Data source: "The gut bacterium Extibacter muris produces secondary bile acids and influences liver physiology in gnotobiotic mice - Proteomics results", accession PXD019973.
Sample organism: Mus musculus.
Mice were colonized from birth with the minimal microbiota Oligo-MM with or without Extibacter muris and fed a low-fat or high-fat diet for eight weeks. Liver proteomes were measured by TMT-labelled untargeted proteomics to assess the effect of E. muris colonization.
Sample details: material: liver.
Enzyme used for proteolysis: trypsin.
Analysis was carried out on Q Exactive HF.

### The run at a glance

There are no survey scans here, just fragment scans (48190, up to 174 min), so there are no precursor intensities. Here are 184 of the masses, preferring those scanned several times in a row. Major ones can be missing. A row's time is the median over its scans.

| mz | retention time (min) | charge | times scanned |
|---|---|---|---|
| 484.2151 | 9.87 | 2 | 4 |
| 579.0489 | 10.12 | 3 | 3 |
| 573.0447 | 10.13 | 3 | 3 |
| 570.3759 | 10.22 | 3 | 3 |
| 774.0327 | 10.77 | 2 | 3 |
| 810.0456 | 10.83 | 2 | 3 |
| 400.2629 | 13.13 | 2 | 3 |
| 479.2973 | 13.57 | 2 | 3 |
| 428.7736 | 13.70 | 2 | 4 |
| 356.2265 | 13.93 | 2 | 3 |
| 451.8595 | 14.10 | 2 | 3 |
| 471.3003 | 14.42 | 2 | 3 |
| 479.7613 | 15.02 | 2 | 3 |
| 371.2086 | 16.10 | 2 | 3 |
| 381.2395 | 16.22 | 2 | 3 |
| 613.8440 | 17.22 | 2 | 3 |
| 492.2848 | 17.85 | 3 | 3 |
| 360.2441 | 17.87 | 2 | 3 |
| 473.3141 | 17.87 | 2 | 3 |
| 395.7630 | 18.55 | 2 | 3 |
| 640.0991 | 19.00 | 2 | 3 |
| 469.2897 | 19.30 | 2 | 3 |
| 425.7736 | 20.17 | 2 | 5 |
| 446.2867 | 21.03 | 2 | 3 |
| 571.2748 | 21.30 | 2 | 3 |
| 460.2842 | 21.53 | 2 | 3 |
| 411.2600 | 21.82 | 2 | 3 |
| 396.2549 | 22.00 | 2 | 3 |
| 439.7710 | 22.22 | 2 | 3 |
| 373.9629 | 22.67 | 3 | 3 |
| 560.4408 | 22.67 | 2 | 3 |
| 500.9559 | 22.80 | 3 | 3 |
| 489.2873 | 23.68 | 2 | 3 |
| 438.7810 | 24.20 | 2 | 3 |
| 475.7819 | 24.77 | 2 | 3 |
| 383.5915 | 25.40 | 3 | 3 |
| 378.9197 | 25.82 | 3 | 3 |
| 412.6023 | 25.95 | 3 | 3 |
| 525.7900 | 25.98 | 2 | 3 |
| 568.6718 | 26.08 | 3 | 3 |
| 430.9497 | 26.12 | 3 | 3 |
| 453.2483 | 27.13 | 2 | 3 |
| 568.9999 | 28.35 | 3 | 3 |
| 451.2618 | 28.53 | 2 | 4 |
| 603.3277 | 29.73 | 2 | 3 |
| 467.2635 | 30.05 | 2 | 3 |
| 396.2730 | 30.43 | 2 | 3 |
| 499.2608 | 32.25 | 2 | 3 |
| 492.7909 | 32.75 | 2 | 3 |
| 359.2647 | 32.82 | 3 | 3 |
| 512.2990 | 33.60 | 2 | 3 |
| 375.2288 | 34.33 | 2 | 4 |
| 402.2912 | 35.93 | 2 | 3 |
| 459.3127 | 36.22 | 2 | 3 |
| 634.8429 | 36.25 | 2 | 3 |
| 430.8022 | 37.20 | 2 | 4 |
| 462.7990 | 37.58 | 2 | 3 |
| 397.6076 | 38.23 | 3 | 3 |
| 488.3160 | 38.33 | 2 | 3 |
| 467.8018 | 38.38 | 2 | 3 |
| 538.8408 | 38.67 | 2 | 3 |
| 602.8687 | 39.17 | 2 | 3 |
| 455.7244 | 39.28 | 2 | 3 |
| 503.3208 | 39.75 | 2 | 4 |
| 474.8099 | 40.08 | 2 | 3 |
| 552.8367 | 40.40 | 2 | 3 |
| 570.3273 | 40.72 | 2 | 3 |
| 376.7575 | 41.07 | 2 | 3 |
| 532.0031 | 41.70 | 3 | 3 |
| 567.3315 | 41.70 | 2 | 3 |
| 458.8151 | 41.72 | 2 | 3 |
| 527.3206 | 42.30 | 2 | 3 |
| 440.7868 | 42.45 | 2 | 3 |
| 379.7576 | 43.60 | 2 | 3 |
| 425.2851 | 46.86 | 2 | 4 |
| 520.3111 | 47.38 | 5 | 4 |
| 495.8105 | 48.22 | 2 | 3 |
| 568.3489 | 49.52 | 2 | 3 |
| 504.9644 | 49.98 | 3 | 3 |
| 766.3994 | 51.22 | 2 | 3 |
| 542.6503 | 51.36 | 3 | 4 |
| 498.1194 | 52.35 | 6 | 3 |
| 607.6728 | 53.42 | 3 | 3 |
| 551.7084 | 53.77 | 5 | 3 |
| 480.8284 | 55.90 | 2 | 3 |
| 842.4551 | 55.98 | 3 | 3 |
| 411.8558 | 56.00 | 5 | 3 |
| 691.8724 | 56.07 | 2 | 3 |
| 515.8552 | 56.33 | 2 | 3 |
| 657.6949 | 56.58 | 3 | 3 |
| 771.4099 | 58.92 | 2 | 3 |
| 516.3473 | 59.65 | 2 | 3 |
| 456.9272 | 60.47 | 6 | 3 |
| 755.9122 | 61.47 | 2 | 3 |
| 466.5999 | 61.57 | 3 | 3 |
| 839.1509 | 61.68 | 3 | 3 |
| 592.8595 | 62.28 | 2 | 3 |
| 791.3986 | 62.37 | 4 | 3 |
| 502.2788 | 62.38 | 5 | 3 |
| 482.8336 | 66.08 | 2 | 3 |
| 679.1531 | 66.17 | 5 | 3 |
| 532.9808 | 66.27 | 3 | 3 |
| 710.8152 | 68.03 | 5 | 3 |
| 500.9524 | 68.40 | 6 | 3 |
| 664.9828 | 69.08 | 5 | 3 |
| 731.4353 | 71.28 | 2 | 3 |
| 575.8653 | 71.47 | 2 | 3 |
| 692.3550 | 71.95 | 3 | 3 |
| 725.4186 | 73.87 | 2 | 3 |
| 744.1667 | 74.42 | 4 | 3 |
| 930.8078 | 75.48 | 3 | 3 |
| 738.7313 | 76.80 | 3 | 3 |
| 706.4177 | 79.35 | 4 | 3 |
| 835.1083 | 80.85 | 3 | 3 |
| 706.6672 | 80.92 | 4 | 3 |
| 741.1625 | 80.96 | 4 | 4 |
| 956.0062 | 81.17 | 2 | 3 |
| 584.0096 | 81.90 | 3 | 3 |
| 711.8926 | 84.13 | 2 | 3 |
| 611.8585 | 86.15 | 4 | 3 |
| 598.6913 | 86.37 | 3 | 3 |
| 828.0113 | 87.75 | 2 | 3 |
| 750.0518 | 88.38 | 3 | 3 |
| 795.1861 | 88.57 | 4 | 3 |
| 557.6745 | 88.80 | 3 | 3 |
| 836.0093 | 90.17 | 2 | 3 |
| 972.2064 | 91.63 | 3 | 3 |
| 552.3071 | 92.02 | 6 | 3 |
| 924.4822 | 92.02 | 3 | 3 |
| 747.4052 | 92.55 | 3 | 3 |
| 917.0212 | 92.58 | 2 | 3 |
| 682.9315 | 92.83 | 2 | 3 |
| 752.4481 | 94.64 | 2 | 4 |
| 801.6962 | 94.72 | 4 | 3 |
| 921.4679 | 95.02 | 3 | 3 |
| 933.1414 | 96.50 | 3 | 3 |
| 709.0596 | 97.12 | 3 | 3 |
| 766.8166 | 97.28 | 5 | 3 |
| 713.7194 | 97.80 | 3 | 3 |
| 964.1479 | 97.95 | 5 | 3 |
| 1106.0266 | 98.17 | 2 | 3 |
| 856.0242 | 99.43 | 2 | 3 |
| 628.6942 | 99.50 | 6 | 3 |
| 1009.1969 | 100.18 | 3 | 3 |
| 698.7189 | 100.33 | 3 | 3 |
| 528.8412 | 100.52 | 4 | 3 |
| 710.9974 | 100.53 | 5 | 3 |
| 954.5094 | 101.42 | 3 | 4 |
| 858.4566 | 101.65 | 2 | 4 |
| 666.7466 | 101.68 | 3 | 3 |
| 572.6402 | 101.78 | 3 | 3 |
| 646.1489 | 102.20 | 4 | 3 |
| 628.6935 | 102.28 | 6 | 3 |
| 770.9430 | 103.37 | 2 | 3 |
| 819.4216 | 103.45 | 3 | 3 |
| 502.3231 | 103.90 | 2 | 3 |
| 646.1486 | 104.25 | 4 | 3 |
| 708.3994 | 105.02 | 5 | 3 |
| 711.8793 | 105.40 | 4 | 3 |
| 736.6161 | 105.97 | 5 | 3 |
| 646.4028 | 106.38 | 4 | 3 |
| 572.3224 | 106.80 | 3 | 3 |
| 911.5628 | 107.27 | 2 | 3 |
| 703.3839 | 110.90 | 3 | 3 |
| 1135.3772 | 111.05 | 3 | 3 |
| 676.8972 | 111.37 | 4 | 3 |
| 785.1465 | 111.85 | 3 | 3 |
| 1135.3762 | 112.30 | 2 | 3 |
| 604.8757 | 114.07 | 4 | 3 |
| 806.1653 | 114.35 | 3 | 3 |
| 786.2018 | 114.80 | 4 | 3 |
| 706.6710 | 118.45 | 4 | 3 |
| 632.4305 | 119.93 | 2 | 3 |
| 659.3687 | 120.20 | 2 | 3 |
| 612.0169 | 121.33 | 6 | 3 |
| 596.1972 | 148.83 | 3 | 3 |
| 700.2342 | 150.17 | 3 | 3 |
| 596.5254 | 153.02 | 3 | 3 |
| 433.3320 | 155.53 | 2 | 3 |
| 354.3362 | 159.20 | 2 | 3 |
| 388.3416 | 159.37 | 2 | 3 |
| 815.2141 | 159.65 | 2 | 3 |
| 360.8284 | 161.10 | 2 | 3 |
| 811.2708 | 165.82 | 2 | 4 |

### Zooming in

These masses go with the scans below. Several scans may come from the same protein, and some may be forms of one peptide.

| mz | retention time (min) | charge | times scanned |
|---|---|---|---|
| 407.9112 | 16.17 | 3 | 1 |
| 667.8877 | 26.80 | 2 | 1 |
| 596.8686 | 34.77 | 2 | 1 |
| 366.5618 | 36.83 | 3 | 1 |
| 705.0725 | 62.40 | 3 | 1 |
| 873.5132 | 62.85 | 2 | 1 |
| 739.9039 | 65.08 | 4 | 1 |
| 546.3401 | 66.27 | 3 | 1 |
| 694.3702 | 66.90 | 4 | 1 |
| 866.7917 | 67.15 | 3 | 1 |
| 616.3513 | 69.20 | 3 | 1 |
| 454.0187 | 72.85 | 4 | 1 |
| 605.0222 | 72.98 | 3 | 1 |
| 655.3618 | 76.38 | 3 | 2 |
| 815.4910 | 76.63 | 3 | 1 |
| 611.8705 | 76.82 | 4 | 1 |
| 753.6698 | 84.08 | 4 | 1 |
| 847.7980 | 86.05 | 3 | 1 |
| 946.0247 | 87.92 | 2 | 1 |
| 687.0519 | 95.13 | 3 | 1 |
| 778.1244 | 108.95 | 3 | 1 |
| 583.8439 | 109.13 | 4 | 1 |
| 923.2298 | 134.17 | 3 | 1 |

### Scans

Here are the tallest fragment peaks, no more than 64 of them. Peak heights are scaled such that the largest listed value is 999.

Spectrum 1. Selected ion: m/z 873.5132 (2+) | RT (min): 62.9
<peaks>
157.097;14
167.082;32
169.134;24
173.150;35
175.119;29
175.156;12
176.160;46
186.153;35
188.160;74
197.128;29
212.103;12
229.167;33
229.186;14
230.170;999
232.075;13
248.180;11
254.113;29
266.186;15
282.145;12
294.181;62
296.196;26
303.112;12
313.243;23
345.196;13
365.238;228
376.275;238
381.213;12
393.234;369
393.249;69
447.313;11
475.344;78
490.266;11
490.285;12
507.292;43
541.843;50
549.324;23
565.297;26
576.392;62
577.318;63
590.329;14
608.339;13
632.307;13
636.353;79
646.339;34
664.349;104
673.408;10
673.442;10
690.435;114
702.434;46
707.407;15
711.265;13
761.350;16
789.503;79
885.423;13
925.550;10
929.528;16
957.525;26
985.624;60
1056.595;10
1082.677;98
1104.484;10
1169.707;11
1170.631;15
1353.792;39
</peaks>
Fragment ions:
169.134 → PV-CO internal
197.128 → PV internal
230.170 → intact tag
282.145 → SPP internal
294.181 → PPV internal
296.196 → PVV internal
365.238 → a1
376.275 → y1
381.213 → SPPV internal
393.234 → b1
393.249 → PPVV internal
475.344 → y2
490.285 → b2
507.292 → PPVVN internal
541.843 → y8 2+
549.324 → a3
565.297 → PSSPPV internal
576.392 → y3
577.318 → b3
608.339 → PPVVNT internal
636.353 → a4
646.339 → b4-H2O
664.349 → b4
673.408 → y4-NH3
690.435 → y4
789.503 → y5
929.528 → a7
957.525 → b7
985.624 → y7
1056.595 → b8
1082.677 → y8
1169.707 → y9
1170.631 → b9
1353.792 → y11
Top hit: (tmt)-YPSSPPVVNTVK(tmt) - secure, 99%

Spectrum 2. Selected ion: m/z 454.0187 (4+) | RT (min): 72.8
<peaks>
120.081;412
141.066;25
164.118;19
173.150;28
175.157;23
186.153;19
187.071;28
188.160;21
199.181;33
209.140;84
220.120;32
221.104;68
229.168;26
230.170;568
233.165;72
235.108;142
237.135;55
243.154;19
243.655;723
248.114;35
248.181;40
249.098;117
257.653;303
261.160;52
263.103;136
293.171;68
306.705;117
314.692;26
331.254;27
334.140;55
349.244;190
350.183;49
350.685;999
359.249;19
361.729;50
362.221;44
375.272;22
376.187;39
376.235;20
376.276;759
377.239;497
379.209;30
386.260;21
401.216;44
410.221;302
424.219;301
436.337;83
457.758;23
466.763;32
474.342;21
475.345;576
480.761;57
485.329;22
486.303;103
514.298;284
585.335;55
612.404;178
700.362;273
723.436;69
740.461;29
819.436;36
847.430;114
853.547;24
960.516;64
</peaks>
Fragment ions:
120.081 → imm F
187.071 → AD internal
209.140 → HV-CO internal
230.170 → intact tag
233.165 → FL-CO internal
235.108 → DF-CO internal
237.135 → HV internal
257.653 → b2 2+
261.160 → FL internal
263.103 → DF internal
293.171 → b3 2+
306.705 → y3 2+
334.140 → ADF internal
349.244 → a1
350.685 → b4 2+
359.249 → y1-NH3
362.221 → y4-NH3 2+
376.187 → DFL internal
376.276 → y1
377.239 → b1
379.209 → LQH internal
424.219 → b5 2+
475.345 → y2
480.761 → b6 2+
486.303 → a2
514.298 → b2
585.335 → b3
612.404 → y3
700.362 → b4
723.436 → y4-NH3
740.461 → y4
819.436 → a5
847.430 → b5
853.547 → y5
960.516 → b6
Top hit: (tmt)-FHADFLLQHVK(tmt) - secure, 99%

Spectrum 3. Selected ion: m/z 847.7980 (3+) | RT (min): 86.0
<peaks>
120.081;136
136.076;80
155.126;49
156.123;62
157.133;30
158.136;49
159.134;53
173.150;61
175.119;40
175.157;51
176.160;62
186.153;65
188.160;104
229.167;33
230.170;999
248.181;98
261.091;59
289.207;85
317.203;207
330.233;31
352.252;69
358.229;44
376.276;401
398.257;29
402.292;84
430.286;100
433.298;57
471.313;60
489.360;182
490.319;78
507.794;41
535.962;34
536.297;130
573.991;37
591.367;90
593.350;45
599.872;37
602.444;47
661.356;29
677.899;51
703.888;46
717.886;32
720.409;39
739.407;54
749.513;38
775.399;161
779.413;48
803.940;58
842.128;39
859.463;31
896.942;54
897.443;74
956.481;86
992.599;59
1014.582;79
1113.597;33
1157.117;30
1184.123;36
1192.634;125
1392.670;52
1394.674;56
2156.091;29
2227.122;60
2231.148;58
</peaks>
Fragment ions:
120.081 → imm F
136.076 → imm Y
230.170 → intact tag
289.207 → a1
317.203 → b1
376.276 → y1
402.292 → a2
430.286 → b2
489.360 → y2
507.794 → y6 2+
593.350 → b3
602.444 → y3
749.513 → y4
779.413 → b5
842.128 → prec-NH3 3+
896.942 → b11 2+
897.443 → b11 2+ M+1
1014.582 → y6
Top hit: (tmt)-SIYGEK(tmt)FEDENFILK(tmt) plus a sodium ion in place of a proton (+21.982 Da), site not determined - probable, 90%

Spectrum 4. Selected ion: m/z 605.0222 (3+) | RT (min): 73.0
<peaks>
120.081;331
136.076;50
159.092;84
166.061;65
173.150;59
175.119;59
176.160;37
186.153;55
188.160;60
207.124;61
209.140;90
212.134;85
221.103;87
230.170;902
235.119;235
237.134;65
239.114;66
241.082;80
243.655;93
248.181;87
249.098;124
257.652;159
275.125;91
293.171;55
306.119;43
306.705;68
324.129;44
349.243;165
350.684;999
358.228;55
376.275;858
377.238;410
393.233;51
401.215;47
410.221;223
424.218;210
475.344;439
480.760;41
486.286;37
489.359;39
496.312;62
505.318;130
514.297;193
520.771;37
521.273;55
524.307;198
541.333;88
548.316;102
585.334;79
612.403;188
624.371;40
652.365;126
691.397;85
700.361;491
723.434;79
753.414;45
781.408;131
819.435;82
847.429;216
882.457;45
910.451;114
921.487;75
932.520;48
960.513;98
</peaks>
The same neutral mass as scan 2, at another charge and at about the same time. Recurring here: scan 2's b5, b5 2+, b6, b6 2+, y1, y2, y3 and y3 2+.
Fragment ions:
120.081 → imm F
209.140 → HV-CO internal
230.170 → intact tag
237.134 → HV internal
257.652 → b2 2+
293.171 → b3 2+
306.705 → y3 2+
324.129 → HAD internal
349.243 → a1
350.684 → b4 2+
376.275 → y1
377.238 → b1
424.218 → b5 2+
475.344 → y2
480.760 → b6 2+
514.297 → b2
585.334 → b3
612.403 → y3
700.361 → b4
723.434 → y4-NH3
819.435 → a5
847.429 → b5
932.520 → a6
960.513 → b6
Top hit: (tmt)-FHADFLLQHVK(tmt) - secure, 99%
Probable co-eluting peptide: (tmt)-FFQEEVIPHHTEWEK(tmt) (4+), giving y2 505.318, b2 524.307, b3 652.365, y3 691.397, b4 781.408, b5 910.451, y5 921.487

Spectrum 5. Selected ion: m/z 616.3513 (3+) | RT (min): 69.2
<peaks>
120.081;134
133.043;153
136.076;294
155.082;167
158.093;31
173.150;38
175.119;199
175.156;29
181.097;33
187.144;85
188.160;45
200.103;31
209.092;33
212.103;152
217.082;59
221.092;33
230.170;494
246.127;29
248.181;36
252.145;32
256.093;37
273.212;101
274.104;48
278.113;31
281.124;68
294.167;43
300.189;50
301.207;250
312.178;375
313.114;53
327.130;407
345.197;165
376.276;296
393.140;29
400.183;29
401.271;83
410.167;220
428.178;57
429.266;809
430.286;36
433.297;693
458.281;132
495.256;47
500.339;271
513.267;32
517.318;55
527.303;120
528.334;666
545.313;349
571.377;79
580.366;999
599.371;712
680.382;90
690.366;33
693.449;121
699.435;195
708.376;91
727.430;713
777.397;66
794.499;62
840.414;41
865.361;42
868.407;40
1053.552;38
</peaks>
Fragment ions:
120.081 → imm F
155.082 → PG internal
200.103 → AQ internal
212.103 → PGG internal
217.082 → DT internal
230.170 → intact tag
256.093 → GDT-H2O internal
273.212 → a1
274.104 → GDT internal
301.207 → b1
327.130 → PGGD internal
376.276 → y1
401.271 → a2
428.178 → PGGDT internal
429.266 → b2
433.297 → y2
500.339 → a3
528.334 → b3
571.377 → a4
580.366 → y3
599.371 → b4
693.449 → y4
699.435 → a5
727.430 → b5
794.499 → y5
1053.552 → b9
Top hit: (tmt)-AQVAQPGGDTIFGK(tmt) - secure, 99%
Probable co-eluting peptide: (tmt)-DLSYC(cam)LSGMYDHR (3+), giving y1 175.119, y2 312.178, b2 458.281, b3 545.313, b4 708.376, y7 865.361, b5 868.407

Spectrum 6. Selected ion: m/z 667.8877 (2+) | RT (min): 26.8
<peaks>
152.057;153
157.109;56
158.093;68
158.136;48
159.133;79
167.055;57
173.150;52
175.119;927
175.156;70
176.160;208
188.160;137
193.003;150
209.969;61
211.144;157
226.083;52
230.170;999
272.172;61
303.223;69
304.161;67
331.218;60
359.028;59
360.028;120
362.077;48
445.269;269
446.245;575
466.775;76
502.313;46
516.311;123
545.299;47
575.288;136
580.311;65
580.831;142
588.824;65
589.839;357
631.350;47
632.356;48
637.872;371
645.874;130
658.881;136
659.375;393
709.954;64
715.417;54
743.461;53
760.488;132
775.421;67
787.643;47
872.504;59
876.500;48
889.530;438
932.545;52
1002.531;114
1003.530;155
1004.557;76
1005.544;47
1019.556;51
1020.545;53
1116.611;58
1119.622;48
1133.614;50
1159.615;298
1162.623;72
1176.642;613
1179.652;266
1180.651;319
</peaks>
Fragment ions:
157.109 → y1-H2O
158.093 → y1-NH3
175.119 → y1
230.170 → intact tag
303.223 → a1
304.161 → y2
331.218 → b1
445.269 → y5 2+
446.245 → b2
466.775 → b4 2+
516.311 → b5 2+
575.288 → b3
580.831 → b6 2+
658.881 → prec-H2O 2+
659.375 → prec-NH3 2+
715.417 → EK(tmt)VE internal
743.461 → y4-NH3
760.488 → y4
872.504 → y5-NH3
889.530 → y5
932.545 → b4
1004.557 → y6
Top hit: (tmt)-TDEK(tmt)VER - secure, 99%

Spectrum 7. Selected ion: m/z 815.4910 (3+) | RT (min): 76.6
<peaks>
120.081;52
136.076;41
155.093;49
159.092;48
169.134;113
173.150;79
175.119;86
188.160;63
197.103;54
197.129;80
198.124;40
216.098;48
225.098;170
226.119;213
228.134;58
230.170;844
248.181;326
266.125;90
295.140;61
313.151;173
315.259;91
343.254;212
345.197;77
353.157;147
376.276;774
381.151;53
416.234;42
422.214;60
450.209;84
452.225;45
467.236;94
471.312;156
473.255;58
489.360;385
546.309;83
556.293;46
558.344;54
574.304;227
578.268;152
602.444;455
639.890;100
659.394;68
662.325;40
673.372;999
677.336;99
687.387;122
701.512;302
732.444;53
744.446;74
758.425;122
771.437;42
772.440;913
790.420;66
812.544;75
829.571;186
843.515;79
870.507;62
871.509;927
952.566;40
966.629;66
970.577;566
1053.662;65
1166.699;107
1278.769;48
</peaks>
Fragment ions:
169.134 → VP-CO internal
197.103 → SH-CO internal
197.129 → VP internal
198.124 → PQ-CO internal
216.098 → QS internal
225.098 → SH internal
226.119 → PQ internal
228.134 → QV internal
230.170 → intact tag
266.125 → HQ internal
295.140 → PQS-H2O internal
313.151 → PQS internal
315.259 → a1
343.254 → b1
353.157 → QSH internal
376.276 → y1
450.209 → PQSH internal
452.225 → SHQV internal
471.312 → b2
489.360 → y2
558.344 → b3
578.268 → PQSHQ internal
602.444 → y3
639.890 → y9 2+
673.372 → b4
677.336 → PQSHQV internal
701.512 → y4
744.446 → a5
772.440 → b5
812.544 → y5-NH3
829.571 → y5
843.515 → a6
871.509 → b6
952.566 → b7-H2O
966.629 → y6
970.577 → b7
1053.662 → y7
1166.699 → b9
1278.769 → y9
Top hit: (tmt)-LQSDVVVPVPQSHQVLIK(tmt) - secure, 99%

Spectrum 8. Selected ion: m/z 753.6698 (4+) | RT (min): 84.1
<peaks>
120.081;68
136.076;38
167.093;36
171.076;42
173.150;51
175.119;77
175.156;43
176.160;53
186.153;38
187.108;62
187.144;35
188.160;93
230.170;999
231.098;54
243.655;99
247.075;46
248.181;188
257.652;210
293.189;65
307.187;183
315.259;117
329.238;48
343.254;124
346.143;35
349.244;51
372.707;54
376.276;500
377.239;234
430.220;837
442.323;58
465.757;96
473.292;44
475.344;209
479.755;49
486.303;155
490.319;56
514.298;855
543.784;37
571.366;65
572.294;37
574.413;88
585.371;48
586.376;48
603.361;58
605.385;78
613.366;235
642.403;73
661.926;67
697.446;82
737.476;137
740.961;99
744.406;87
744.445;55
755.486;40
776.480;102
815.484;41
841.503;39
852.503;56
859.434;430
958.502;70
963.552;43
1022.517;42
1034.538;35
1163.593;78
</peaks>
Fragment ions:
120.081 → imm F
136.076 → imm Y
230.170 → intact tag
231.098 → TE internal
247.075 → MD internal
257.652 → b2 2+
307.187 → b3 2+
346.143 → VMD internal
349.244 → a1
372.707 → b4 2+
376.276 → y1
377.239 → b1
430.220 → b5 2+
473.292 → K(tmt)D internal
475.344 → y2
479.755 → b6 2+
486.303 → a2
514.298 → b2
543.784 → b7 2+
572.294 → b8 2+
574.413 → y3
585.371 → a3
586.376 → IK(tmt)D internal
605.385 → y6 2+
613.366 → b3
661.926 → y7 2+
697.446 → y8 2+
737.476 → y4
740.961 → y9 2+
744.406 → b4
776.480 → y10 2+
852.503 → y5
859.434 → b5
958.502 → b6
963.552 → y14 2+
Top hit: (tmt)-FHVMDVQGSTEASAIK(tmt)DYVVK(tmt) - secure, 99%

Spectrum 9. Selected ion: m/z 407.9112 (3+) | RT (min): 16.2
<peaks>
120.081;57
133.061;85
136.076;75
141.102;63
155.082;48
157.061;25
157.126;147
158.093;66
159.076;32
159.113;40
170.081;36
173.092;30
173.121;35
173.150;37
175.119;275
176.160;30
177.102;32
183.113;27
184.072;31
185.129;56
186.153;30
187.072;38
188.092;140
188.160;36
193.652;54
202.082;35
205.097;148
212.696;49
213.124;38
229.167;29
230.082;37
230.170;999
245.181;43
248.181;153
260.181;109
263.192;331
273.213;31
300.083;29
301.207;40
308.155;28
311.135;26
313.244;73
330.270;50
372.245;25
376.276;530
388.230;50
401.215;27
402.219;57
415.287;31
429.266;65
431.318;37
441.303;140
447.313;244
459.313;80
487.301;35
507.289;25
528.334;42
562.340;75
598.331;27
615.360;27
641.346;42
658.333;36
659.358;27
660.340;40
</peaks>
Fragment ions:
230.170 → intact tag
330.270 → a1
376.276 → y1
431.318 → a2
441.303 → b2-H2O
447.313 → y2
459.313 → b2
528.334 → b3-H2O
562.340 → y3
659.358 → y4-NH3
Top hit: K(tmt)TSNDAK(tmt) - uncertain, 60%

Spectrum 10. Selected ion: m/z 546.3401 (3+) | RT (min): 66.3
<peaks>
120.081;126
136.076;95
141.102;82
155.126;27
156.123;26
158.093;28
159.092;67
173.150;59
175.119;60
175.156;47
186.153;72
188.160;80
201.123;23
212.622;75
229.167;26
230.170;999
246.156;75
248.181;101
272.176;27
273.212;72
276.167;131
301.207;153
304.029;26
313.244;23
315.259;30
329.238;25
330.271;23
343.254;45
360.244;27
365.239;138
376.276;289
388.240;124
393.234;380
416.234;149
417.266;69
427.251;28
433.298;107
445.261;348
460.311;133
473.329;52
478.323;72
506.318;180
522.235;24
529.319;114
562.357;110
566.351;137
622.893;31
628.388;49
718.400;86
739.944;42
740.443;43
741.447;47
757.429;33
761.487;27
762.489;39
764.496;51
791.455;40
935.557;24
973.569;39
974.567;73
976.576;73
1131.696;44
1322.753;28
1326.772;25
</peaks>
Fragment ions:
136.076 → imm Y
159.092 → imm W
230.170 → intact tag
365.239 → a1
376.276 → y1
393.234 → b1
460.311 → y3 2+
478.323 → a2
506.318 → b2
562.357 → y2
566.351 → y5 2+
622.893 → y6 2+
718.400 → b4
1131.696 → y5
Top hit: (tmt)-YIPDK(tmt)WK(tmt) - secure, 98%

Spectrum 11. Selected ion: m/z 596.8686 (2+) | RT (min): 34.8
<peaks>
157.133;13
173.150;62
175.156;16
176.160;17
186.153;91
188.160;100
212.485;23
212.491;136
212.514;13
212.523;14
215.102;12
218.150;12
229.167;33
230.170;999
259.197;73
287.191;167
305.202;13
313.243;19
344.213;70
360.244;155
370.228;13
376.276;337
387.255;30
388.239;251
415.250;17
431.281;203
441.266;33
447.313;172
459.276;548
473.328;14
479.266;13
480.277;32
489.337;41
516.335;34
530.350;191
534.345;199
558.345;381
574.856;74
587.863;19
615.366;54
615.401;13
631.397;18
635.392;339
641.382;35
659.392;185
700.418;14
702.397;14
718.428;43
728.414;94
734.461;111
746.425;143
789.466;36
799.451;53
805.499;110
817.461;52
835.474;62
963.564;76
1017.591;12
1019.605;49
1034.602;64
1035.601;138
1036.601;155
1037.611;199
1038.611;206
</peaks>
Fragment ions:
230.170 → intact tag
259.197 → a1
287.191 → b1
360.244 → a2
370.228 → b2-H2O
376.276 → y1
388.239 → b2
431.281 → a3
441.266 → b3-H2O
447.313 → y2
459.276 → b3
516.335 → y3-H2O
530.350 → a4
534.345 → y3
558.345 → b4
587.863 → prec-H2O 2+
631.397 → a5
635.392 → y4
641.382 → b5-H2O
659.392 → b5
718.428 → a6
728.414 → b6-H2O
734.461 → y5
746.425 → b6
789.466 → a7
799.451 → b7-H2O
805.499 → y6
817.461 → b7
Top hit: (tmt)-GTAVTSAK(tmt) - secure, 99%

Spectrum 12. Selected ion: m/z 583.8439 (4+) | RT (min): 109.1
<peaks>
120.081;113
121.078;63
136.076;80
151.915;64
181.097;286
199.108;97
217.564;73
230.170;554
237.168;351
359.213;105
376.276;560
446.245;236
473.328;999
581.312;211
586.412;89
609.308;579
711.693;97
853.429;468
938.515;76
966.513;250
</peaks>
Fragment ions:
120.081 → imm F
136.076 → imm Y
181.097 → PT-H2O internal
199.108 → PT internal
230.170 → intact tag
237.168 → y2 2+
359.213 → b1
376.276 → y1
446.245 → b2
473.328 → y2
581.312 → a3
586.412 → y3
609.308 → b3
853.429 → b5
938.515 → a6
966.513 → b6
Top hit: (tmt)-ESYPFLPTVIDGVVLPK(tmt) - secure, 99%

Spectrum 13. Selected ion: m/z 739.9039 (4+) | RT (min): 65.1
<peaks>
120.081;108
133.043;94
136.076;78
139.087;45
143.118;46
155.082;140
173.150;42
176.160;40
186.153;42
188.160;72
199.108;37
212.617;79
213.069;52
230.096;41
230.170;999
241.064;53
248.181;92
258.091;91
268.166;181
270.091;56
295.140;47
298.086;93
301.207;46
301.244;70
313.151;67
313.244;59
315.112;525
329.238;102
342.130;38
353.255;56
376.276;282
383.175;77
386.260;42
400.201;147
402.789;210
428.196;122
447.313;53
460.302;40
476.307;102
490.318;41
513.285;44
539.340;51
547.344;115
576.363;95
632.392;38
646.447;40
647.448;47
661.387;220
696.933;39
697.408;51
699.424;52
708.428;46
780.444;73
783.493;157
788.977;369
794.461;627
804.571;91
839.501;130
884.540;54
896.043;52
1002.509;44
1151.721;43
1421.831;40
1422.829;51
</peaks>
Fragment ions:
120.081 → imm F
133.043 → imm C(cam)
230.170 → intact tag
301.244 → a1
329.238 → b1
376.276 → y1
402.789 → y3 2+
460.302 → y4 2+
476.307 → b2
547.344 → b3
661.387 → b4
804.571 → y3
1002.509 → b7
Top hit: (tmt)-VFANPEDC(cam)AGFGK(tmt)GEN(deam)AK(tmt)K(tmt) - probable, 90%

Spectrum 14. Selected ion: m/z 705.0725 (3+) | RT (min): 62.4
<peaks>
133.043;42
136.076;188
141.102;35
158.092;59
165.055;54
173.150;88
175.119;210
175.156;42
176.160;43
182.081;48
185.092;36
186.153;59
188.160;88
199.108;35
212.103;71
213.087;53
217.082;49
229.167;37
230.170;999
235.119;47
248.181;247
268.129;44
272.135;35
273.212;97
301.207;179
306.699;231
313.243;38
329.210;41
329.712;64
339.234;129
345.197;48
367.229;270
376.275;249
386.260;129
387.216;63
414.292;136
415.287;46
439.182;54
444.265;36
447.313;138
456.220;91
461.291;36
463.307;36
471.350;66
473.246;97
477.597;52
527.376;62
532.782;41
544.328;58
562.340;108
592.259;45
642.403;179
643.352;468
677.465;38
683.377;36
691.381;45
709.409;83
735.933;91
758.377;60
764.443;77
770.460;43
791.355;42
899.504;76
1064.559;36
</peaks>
Fragment ions:
158.092 → y1-NH3
175.119 → y1
230.170 → intact tag
272.135 → y2-NH3
273.212 → a1
301.207 → b1
414.292 → b2
456.220 → y4-NH3
473.246 → y4
527.376 → b3
642.403 → b4
643.352 → y6
735.933 → b9 2+
758.377 → y7
764.443 → b10 2+
770.460 → b5
899.504 → b6
Top hit: (tmt)-ALIDQEVK(tmt)N(deam)GIPSNR - secure, 99%

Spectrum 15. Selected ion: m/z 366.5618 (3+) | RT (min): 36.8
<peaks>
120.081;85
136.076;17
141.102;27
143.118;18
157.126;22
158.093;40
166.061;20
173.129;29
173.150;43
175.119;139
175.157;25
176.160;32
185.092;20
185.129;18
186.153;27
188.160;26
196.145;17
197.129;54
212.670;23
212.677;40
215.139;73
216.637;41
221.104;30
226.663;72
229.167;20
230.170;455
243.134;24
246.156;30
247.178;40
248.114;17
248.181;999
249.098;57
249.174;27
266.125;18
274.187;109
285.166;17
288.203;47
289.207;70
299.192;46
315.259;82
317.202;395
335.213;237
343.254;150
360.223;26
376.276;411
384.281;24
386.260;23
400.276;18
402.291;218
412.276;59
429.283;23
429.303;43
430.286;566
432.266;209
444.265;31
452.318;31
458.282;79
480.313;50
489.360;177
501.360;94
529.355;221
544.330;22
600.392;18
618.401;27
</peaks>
Fragment ions: no ion series assigned
Top hit: unknown

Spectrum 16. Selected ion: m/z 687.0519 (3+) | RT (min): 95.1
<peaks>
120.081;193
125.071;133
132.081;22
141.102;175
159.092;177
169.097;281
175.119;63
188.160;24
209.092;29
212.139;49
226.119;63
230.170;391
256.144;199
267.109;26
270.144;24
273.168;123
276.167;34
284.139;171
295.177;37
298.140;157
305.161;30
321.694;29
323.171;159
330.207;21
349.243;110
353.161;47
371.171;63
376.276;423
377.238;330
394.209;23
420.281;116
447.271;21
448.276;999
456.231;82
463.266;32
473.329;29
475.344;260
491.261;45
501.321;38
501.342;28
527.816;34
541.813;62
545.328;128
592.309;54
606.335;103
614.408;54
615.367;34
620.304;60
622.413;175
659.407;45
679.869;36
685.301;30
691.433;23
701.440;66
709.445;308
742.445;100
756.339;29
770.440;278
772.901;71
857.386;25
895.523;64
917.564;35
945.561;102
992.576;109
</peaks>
Fragment ions:
120.081 → imm F
141.102 → AP-CO internal
159.092 → imm W
169.097 → AP internal
226.119 → PQ internal
230.170 → intact tag
256.144 → PW-CO internal
284.139 → PW internal
298.140 → PAE internal
323.171 → PPQ internal
349.243 → a1
353.161 → PWS-H2O internal
371.171 → PWS internal
376.276 → y1
377.238 → b1
394.209 → APPQ internal
420.281 → a2
448.276 → b2
475.344 → y2
491.261 → PPQPA internal
545.328 → b3
620.304 → PPQPAE internal
622.413 → y3
691.433 → y4-H2O
709.445 → y4
742.445 → a5
770.440 → b5
895.523 → y5
992.576 → y6
Top hit: (tmt)-FAPPQPAEPWSFVK(tmt) - secure, 99%
Probable co-eluting peptide: (tmt)-TLGISPFHEFADVVFTANDSGHR (4+), giving y1 175.119, y4 456.231, b3 501.321, b4 614.408, y6 685.301, b5 701.440, y7 756.339, y8 857.386, b7 945.561

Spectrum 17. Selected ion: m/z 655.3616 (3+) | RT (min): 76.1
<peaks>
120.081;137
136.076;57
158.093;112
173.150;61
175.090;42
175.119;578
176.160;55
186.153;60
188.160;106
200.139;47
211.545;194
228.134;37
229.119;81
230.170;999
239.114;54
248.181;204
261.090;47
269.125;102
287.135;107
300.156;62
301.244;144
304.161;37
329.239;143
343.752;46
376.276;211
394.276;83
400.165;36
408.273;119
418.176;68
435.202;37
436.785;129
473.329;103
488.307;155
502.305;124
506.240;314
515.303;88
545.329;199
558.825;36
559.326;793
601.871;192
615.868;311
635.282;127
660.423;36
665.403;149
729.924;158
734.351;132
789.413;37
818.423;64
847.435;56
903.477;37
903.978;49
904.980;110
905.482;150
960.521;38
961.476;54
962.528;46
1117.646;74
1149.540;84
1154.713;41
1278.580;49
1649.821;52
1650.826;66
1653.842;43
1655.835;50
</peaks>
Fragment ions:
158.093 → y1-NH3
175.119 → y1
200.139 → NI-CO internal
228.134 → NI internal
229.119 → VE internal
230.170 → intact tag
261.090 → ME internal
287.135 → y2-NH3
300.156 → VEA internal
301.244 → a1
304.161 → y2
329.239 → b1
343.752 → b2 2+
408.273 → b3 2+
418.176 → y3-NH3
435.202 → y3
436.785 → b4 2+
502.305 → b5 2+
506.240 → y4
559.326 → b6 2+
615.868 → b7 2+
635.282 → y5
665.403 → b8 2+
729.924 → b9 2+
734.351 → y6
818.423 → y12 2+
847.435 → y7
961.476 → y8
1117.646 → b6
1149.540 → y10
1278.580 → y11
Top hit: (tmt)-VK(tmt)EGMNIVEAMER - secure, 99%

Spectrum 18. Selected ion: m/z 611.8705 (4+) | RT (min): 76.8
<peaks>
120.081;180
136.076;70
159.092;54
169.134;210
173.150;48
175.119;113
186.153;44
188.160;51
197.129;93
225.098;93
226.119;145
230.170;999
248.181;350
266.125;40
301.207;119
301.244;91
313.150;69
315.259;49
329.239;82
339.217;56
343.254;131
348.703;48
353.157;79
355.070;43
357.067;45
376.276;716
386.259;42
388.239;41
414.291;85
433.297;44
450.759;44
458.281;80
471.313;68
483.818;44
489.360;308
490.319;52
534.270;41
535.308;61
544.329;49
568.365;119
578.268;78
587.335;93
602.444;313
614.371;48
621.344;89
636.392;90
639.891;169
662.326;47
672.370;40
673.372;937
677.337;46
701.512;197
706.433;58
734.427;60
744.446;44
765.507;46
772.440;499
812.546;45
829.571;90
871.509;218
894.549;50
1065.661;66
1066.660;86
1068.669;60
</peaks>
Same neutral mass as scan 7, in a different charge state and at about the same time. Shared peaks include scan 7's b5, b6, y1, y2, y3, y4, y5 and y9 2+.
Fragment ions:
169.134 → VP-CO internal
197.129 → VP internal
225.098 → SH internal
226.119 → PQ internal
230.170 → intact tag
266.125 → HQ internal
313.150 → PQS internal
315.259 → a1
343.254 → b1
353.157 → QSH internal
376.276 → y1
471.313 → b2
483.818 → y6 2+
489.360 → y2
578.268 → PQSHQ internal
602.444 → y3
639.891 → y9 2+
673.372 → b4
677.337 → PQSHQV internal
701.512 → y4
744.446 → a5
772.440 → b5
812.546 → y5-NH3
829.571 → y5
871.509 → b6
Top hit: (tmt)-LQSDVVVPVPQSHQVLIK(tmt) - secure, 99%

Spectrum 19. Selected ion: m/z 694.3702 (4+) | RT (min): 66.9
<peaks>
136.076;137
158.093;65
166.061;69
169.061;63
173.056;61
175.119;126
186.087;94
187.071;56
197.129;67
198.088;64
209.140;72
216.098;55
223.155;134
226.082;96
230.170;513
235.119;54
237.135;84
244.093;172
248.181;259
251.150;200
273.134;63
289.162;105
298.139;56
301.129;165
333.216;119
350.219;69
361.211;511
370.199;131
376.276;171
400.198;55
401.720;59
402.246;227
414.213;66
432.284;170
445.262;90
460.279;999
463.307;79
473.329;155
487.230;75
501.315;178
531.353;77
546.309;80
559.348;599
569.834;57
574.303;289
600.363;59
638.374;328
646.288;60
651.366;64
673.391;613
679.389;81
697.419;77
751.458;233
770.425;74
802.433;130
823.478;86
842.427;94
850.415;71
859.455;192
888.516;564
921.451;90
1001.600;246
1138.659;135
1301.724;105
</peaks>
Fragment ions:
136.076 → imm Y
158.093 → y1-NH3
169.061 → EG-H2O internal
173.056 → DG internal
175.119 → y1
186.087 → GQ internal
187.071 → EG internal
198.088 → QS-H2O internal
209.140 → HV-CO internal
216.098 → QS internal
223.155 → HI-CO internal
226.082 → NE-H2O internal
230.170 → intact tag
237.135 → HV internal
244.093 → NE internal
251.150 → HI internal
273.134 → YH-CO internal
289.162 → y3
301.129 → YH internal
333.216 → a1
350.219 → LHV internal
361.211 → b1
400.198 → VYH internal
402.246 → y4
414.213 → YHI internal
432.284 → a2
460.279 → b2
487.230 → SVYH internal
501.315 → y5
531.353 → a3
559.348 → b3
569.834 → y10 2+
638.374 → y6
651.366 → y11 2+
673.391 → b4
751.458 → y7
802.433 → b5
842.427 → b6-NH3
859.455 → b6
888.516 → y8
1001.600 → y9
1138.659 → y10
1301.724 → y11
Top hit: (tmt)-MVVNEGADGGQSVYHIHLHVLGGR - probable, 90%

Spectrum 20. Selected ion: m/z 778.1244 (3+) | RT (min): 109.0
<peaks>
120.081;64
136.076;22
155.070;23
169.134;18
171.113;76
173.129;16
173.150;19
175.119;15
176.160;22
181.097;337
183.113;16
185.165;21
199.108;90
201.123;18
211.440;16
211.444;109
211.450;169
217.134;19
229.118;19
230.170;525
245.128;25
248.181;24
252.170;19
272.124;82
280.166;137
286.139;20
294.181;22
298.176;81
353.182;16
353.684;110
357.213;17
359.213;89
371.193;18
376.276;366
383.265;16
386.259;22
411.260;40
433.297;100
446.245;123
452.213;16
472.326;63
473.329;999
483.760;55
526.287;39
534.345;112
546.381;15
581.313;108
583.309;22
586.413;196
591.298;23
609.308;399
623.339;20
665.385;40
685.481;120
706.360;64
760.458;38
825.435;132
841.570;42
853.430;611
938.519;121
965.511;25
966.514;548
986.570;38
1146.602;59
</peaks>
Same neutral mass as scan 12, in a different charge state and at about the same time. Recurring here: that scan's b1, b2, b3, b5, b6, y1, y2 and y3.
Fragment ions:
120.081 → imm F
136.076 → imm Y
171.113 → PT-CO internal
173.129 → TV-CO internal
181.097 → PT-H2O internal
183.113 → TV-H2O internal
199.108 → PT internal
201.123 → TV internal
217.134 → PF-CO internal
229.118 → ID internal
230.170 → intact tag
245.128 → PF internal
272.124 → DGV internal
280.166 → PTV-H2O internal
286.139 → IDG internal
298.176 → PTV internal
359.213 → b1
371.193 → DGVV internal
376.276 → y1
411.260 → LPTV internal
446.245 → b2
473.329 → y2
526.287 → PTVID internal
581.313 → a3
583.309 → PTVIDG internal
586.413 → y3
591.298 → b3-H2O
609.308 → b3
685.481 → y4
706.360 → b4
825.435 → a5
841.570 → y6
853.430 → b5
938.519 → a6
966.514 → b6
1146.602 → b8-H2O
Top hit: (tmt)-ESYPFLPTVIDGVVLPK(tmt) - secure, 99%

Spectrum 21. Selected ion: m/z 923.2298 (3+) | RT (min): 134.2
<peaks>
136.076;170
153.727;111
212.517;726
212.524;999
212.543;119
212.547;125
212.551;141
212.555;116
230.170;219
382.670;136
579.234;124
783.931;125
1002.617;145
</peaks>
Fragment ions: no ion series assigned
Top hit: unidentified

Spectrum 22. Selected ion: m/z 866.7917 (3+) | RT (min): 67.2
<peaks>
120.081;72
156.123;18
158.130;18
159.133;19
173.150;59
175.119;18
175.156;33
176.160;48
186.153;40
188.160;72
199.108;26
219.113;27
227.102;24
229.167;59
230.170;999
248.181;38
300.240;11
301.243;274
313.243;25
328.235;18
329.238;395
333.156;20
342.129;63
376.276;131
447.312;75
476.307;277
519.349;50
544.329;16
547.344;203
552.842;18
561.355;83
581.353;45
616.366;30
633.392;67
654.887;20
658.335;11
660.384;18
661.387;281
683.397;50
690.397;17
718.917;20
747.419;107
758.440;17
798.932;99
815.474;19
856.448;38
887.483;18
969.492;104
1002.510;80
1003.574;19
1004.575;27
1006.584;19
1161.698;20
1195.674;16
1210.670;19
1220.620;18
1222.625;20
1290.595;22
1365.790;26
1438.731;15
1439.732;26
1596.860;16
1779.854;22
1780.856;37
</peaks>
Relative to scan 13, this peptide measures about 358.23 Da lighter. Shared peaks include that scan's b1, b2, b3, b4, b7 and y1.
Fragment ions:
120.081 → imm F
199.108 → PE-CO internal
219.113 → FA internal
227.102 → PE internal
230.170 → intact tag
301.243 → a1
329.238 → b1
333.156 → FAN internal
342.129 → PED internal
376.276 → y1
447.312 → y2
476.307 → b2
519.349 → a3
544.329 → y3-NH3
547.344 → b3
552.842 → y6 2+
561.355 → y3
581.353 → y7 2+
633.392 → a4
654.887 → y8 2+
661.387 → b4
683.397 → y9 2+
690.397 → y4
718.917 → y10 2+
747.419 → y5
758.440 → b5
798.932 → y11 2+
856.448 → y12 2+
887.483 → b6
969.492 → y14 2+
1002.510 → b7
1161.698 → y7
1290.595 → b10
1365.790 → y9
1596.860 → y11
Top hit: (tmt)-VFANPEDC(cam)AGFGK(tmt)GENAK(tmt) - secure, 99%

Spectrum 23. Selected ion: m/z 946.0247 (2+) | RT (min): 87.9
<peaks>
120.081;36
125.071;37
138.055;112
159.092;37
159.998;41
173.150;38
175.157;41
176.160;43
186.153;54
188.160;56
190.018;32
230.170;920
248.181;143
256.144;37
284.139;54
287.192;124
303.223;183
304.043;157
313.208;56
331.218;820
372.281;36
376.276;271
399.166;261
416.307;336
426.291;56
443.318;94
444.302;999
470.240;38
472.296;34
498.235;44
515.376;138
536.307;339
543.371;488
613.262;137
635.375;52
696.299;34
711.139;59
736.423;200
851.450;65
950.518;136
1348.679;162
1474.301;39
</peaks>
Fragment ions:
159.092 → imm W
230.170 → intact tag
256.144 → PW-CO internal
284.139 → PW internal
303.223 → a1
331.218 → b1
376.276 → y1
399.166 → PWD internal
416.307 → a2
426.291 → b2-H2O
444.302 → b2
498.235 → VPWD internal
515.376 → a3
536.307 → y2
543.371 → b3
613.262 → PWDVD internal
635.375 → y3
736.423 → y4
851.450 → y5
950.518 → y6
1348.679 → y9
Top hit: (tmt)-TIVPWDVDTVC(cam)K(tmt) - secure, 99%

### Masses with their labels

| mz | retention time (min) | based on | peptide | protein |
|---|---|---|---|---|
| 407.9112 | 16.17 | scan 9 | K(tmt)TSNDAK(tmt) (uncertain) | Pdia4, if the peptide is right |
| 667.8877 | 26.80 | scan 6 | (tmt)-TDEK(tmt)VER | Mgst1 |
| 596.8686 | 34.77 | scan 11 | (tmt)-GTAVTSAK(tmt) | Bphl |
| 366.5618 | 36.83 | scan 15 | not assigned | - |
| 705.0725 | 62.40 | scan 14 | (tmt)-ALIDQEVK(tmt)N(deam)GIPSNR | Lypla1 |
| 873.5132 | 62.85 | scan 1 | (tmt)-YPSSPPVVNTVK(tmt) | Ces1d |
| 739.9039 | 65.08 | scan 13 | (tmt)-VFANPEDC(cam)AGFGK(tmt)GEN(deam)AK(tmt)K(tmt) | Mgst1 |
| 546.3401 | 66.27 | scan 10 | (tmt)-YIPDK(tmt)WK(tmt) | Bckdhb |
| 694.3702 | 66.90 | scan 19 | (tmt)-MVVNEGADGGQSVYHIHLHVLGGR | Hint1 |
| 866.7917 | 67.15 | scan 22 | (tmt)-VFANPEDC(cam)AGFGK(tmt)GENAK(tmt) | Mgst1 |
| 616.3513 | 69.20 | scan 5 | (tmt)-AQVAQPGGDTIFGK(tmt) | Hint1 |
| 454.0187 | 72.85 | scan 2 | (tmt)-FHADFLLQHVK(tmt) | Bphl |
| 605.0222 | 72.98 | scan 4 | (tmt)-FHADFLLQHVK(tmt) | Bphl |
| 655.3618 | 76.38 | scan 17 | (tmt)-VK(tmt)EGMNIVEAMER | Ppia |
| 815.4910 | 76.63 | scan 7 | (tmt)-LQSDVVVPVPQSHQVLIK(tmt) | Cryz |
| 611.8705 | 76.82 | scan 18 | (tmt)-LQSDVVVPVPQSHQVLIK(tmt) | Cryz |
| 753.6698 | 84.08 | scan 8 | (tmt)-FHVMDVQGSTEASAIK(tmt)DYVVK(tmt) | Pdia4 |
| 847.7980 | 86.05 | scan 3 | (tmt)-SIYGEK(tmt)FEDENFILK(tmt) plus a sodium ion in place of a proton (+21.982 Da), site not determined | Ppia |
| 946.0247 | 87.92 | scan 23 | (tmt)-TIVPWDVDTVC(cam)K(tmt) | Bckdhb |
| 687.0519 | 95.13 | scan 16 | (tmt)-FAPPQPAEPWSFVK(tmt) | Ces1d (or a close relative) |
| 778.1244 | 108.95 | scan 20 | (tmt)-ESYPFLPTVIDGVVLPK(tmt) | Ces1d |
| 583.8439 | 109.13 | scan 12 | (tmt)-ESYPFLPTVIDGVVLPK(tmt) | Ces1d |
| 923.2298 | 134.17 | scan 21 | not assigned | - |

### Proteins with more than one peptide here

- Scans 1, 12, 16 and 20: 3 peptides of Carboxylesterase 1D (Ces1d, Q8VCT4). These scans cover residues 19-30, 65-78 and 313-329 of its 565 residues. 1 of the peptides could also come from a close relative.
- Scans 2, 4 and 11: 2 peptides of Serine hydrolase BPHL (Bphl, Q8R164). These scans cover residues 36-43 and 250-260 of its 291 residues.
- Scans 3 and 17: 2 peptides of Peptidyl-prolyl cis-trans isomerase A (Ppia, P17742). These scans cover residues 77-91 and 132-144 of its 164 residues.
- Scans 5 and 19: 2 peptides of Adenosine 5'-monophosphoramidase HINT1 (Hint1, P70349). These scans cover residues 8-21 and 96-119 of its 126 residues.
- Scans 6, 13 and 22: 3 peptides of Microsomal glutathione S-transferase 1 (Mgst1, Q91VS7). These scans cover residues 43-61 and 65-71 of its 155 residues.
- Scans 10 and 23: 2 peptides of 2-oxoisovalerate dehydrogenase subunit beta, mitochondrial (Bckdhb, Q6P3A8). These scans cover residues 304-315 and 373-379 of its 390 residues.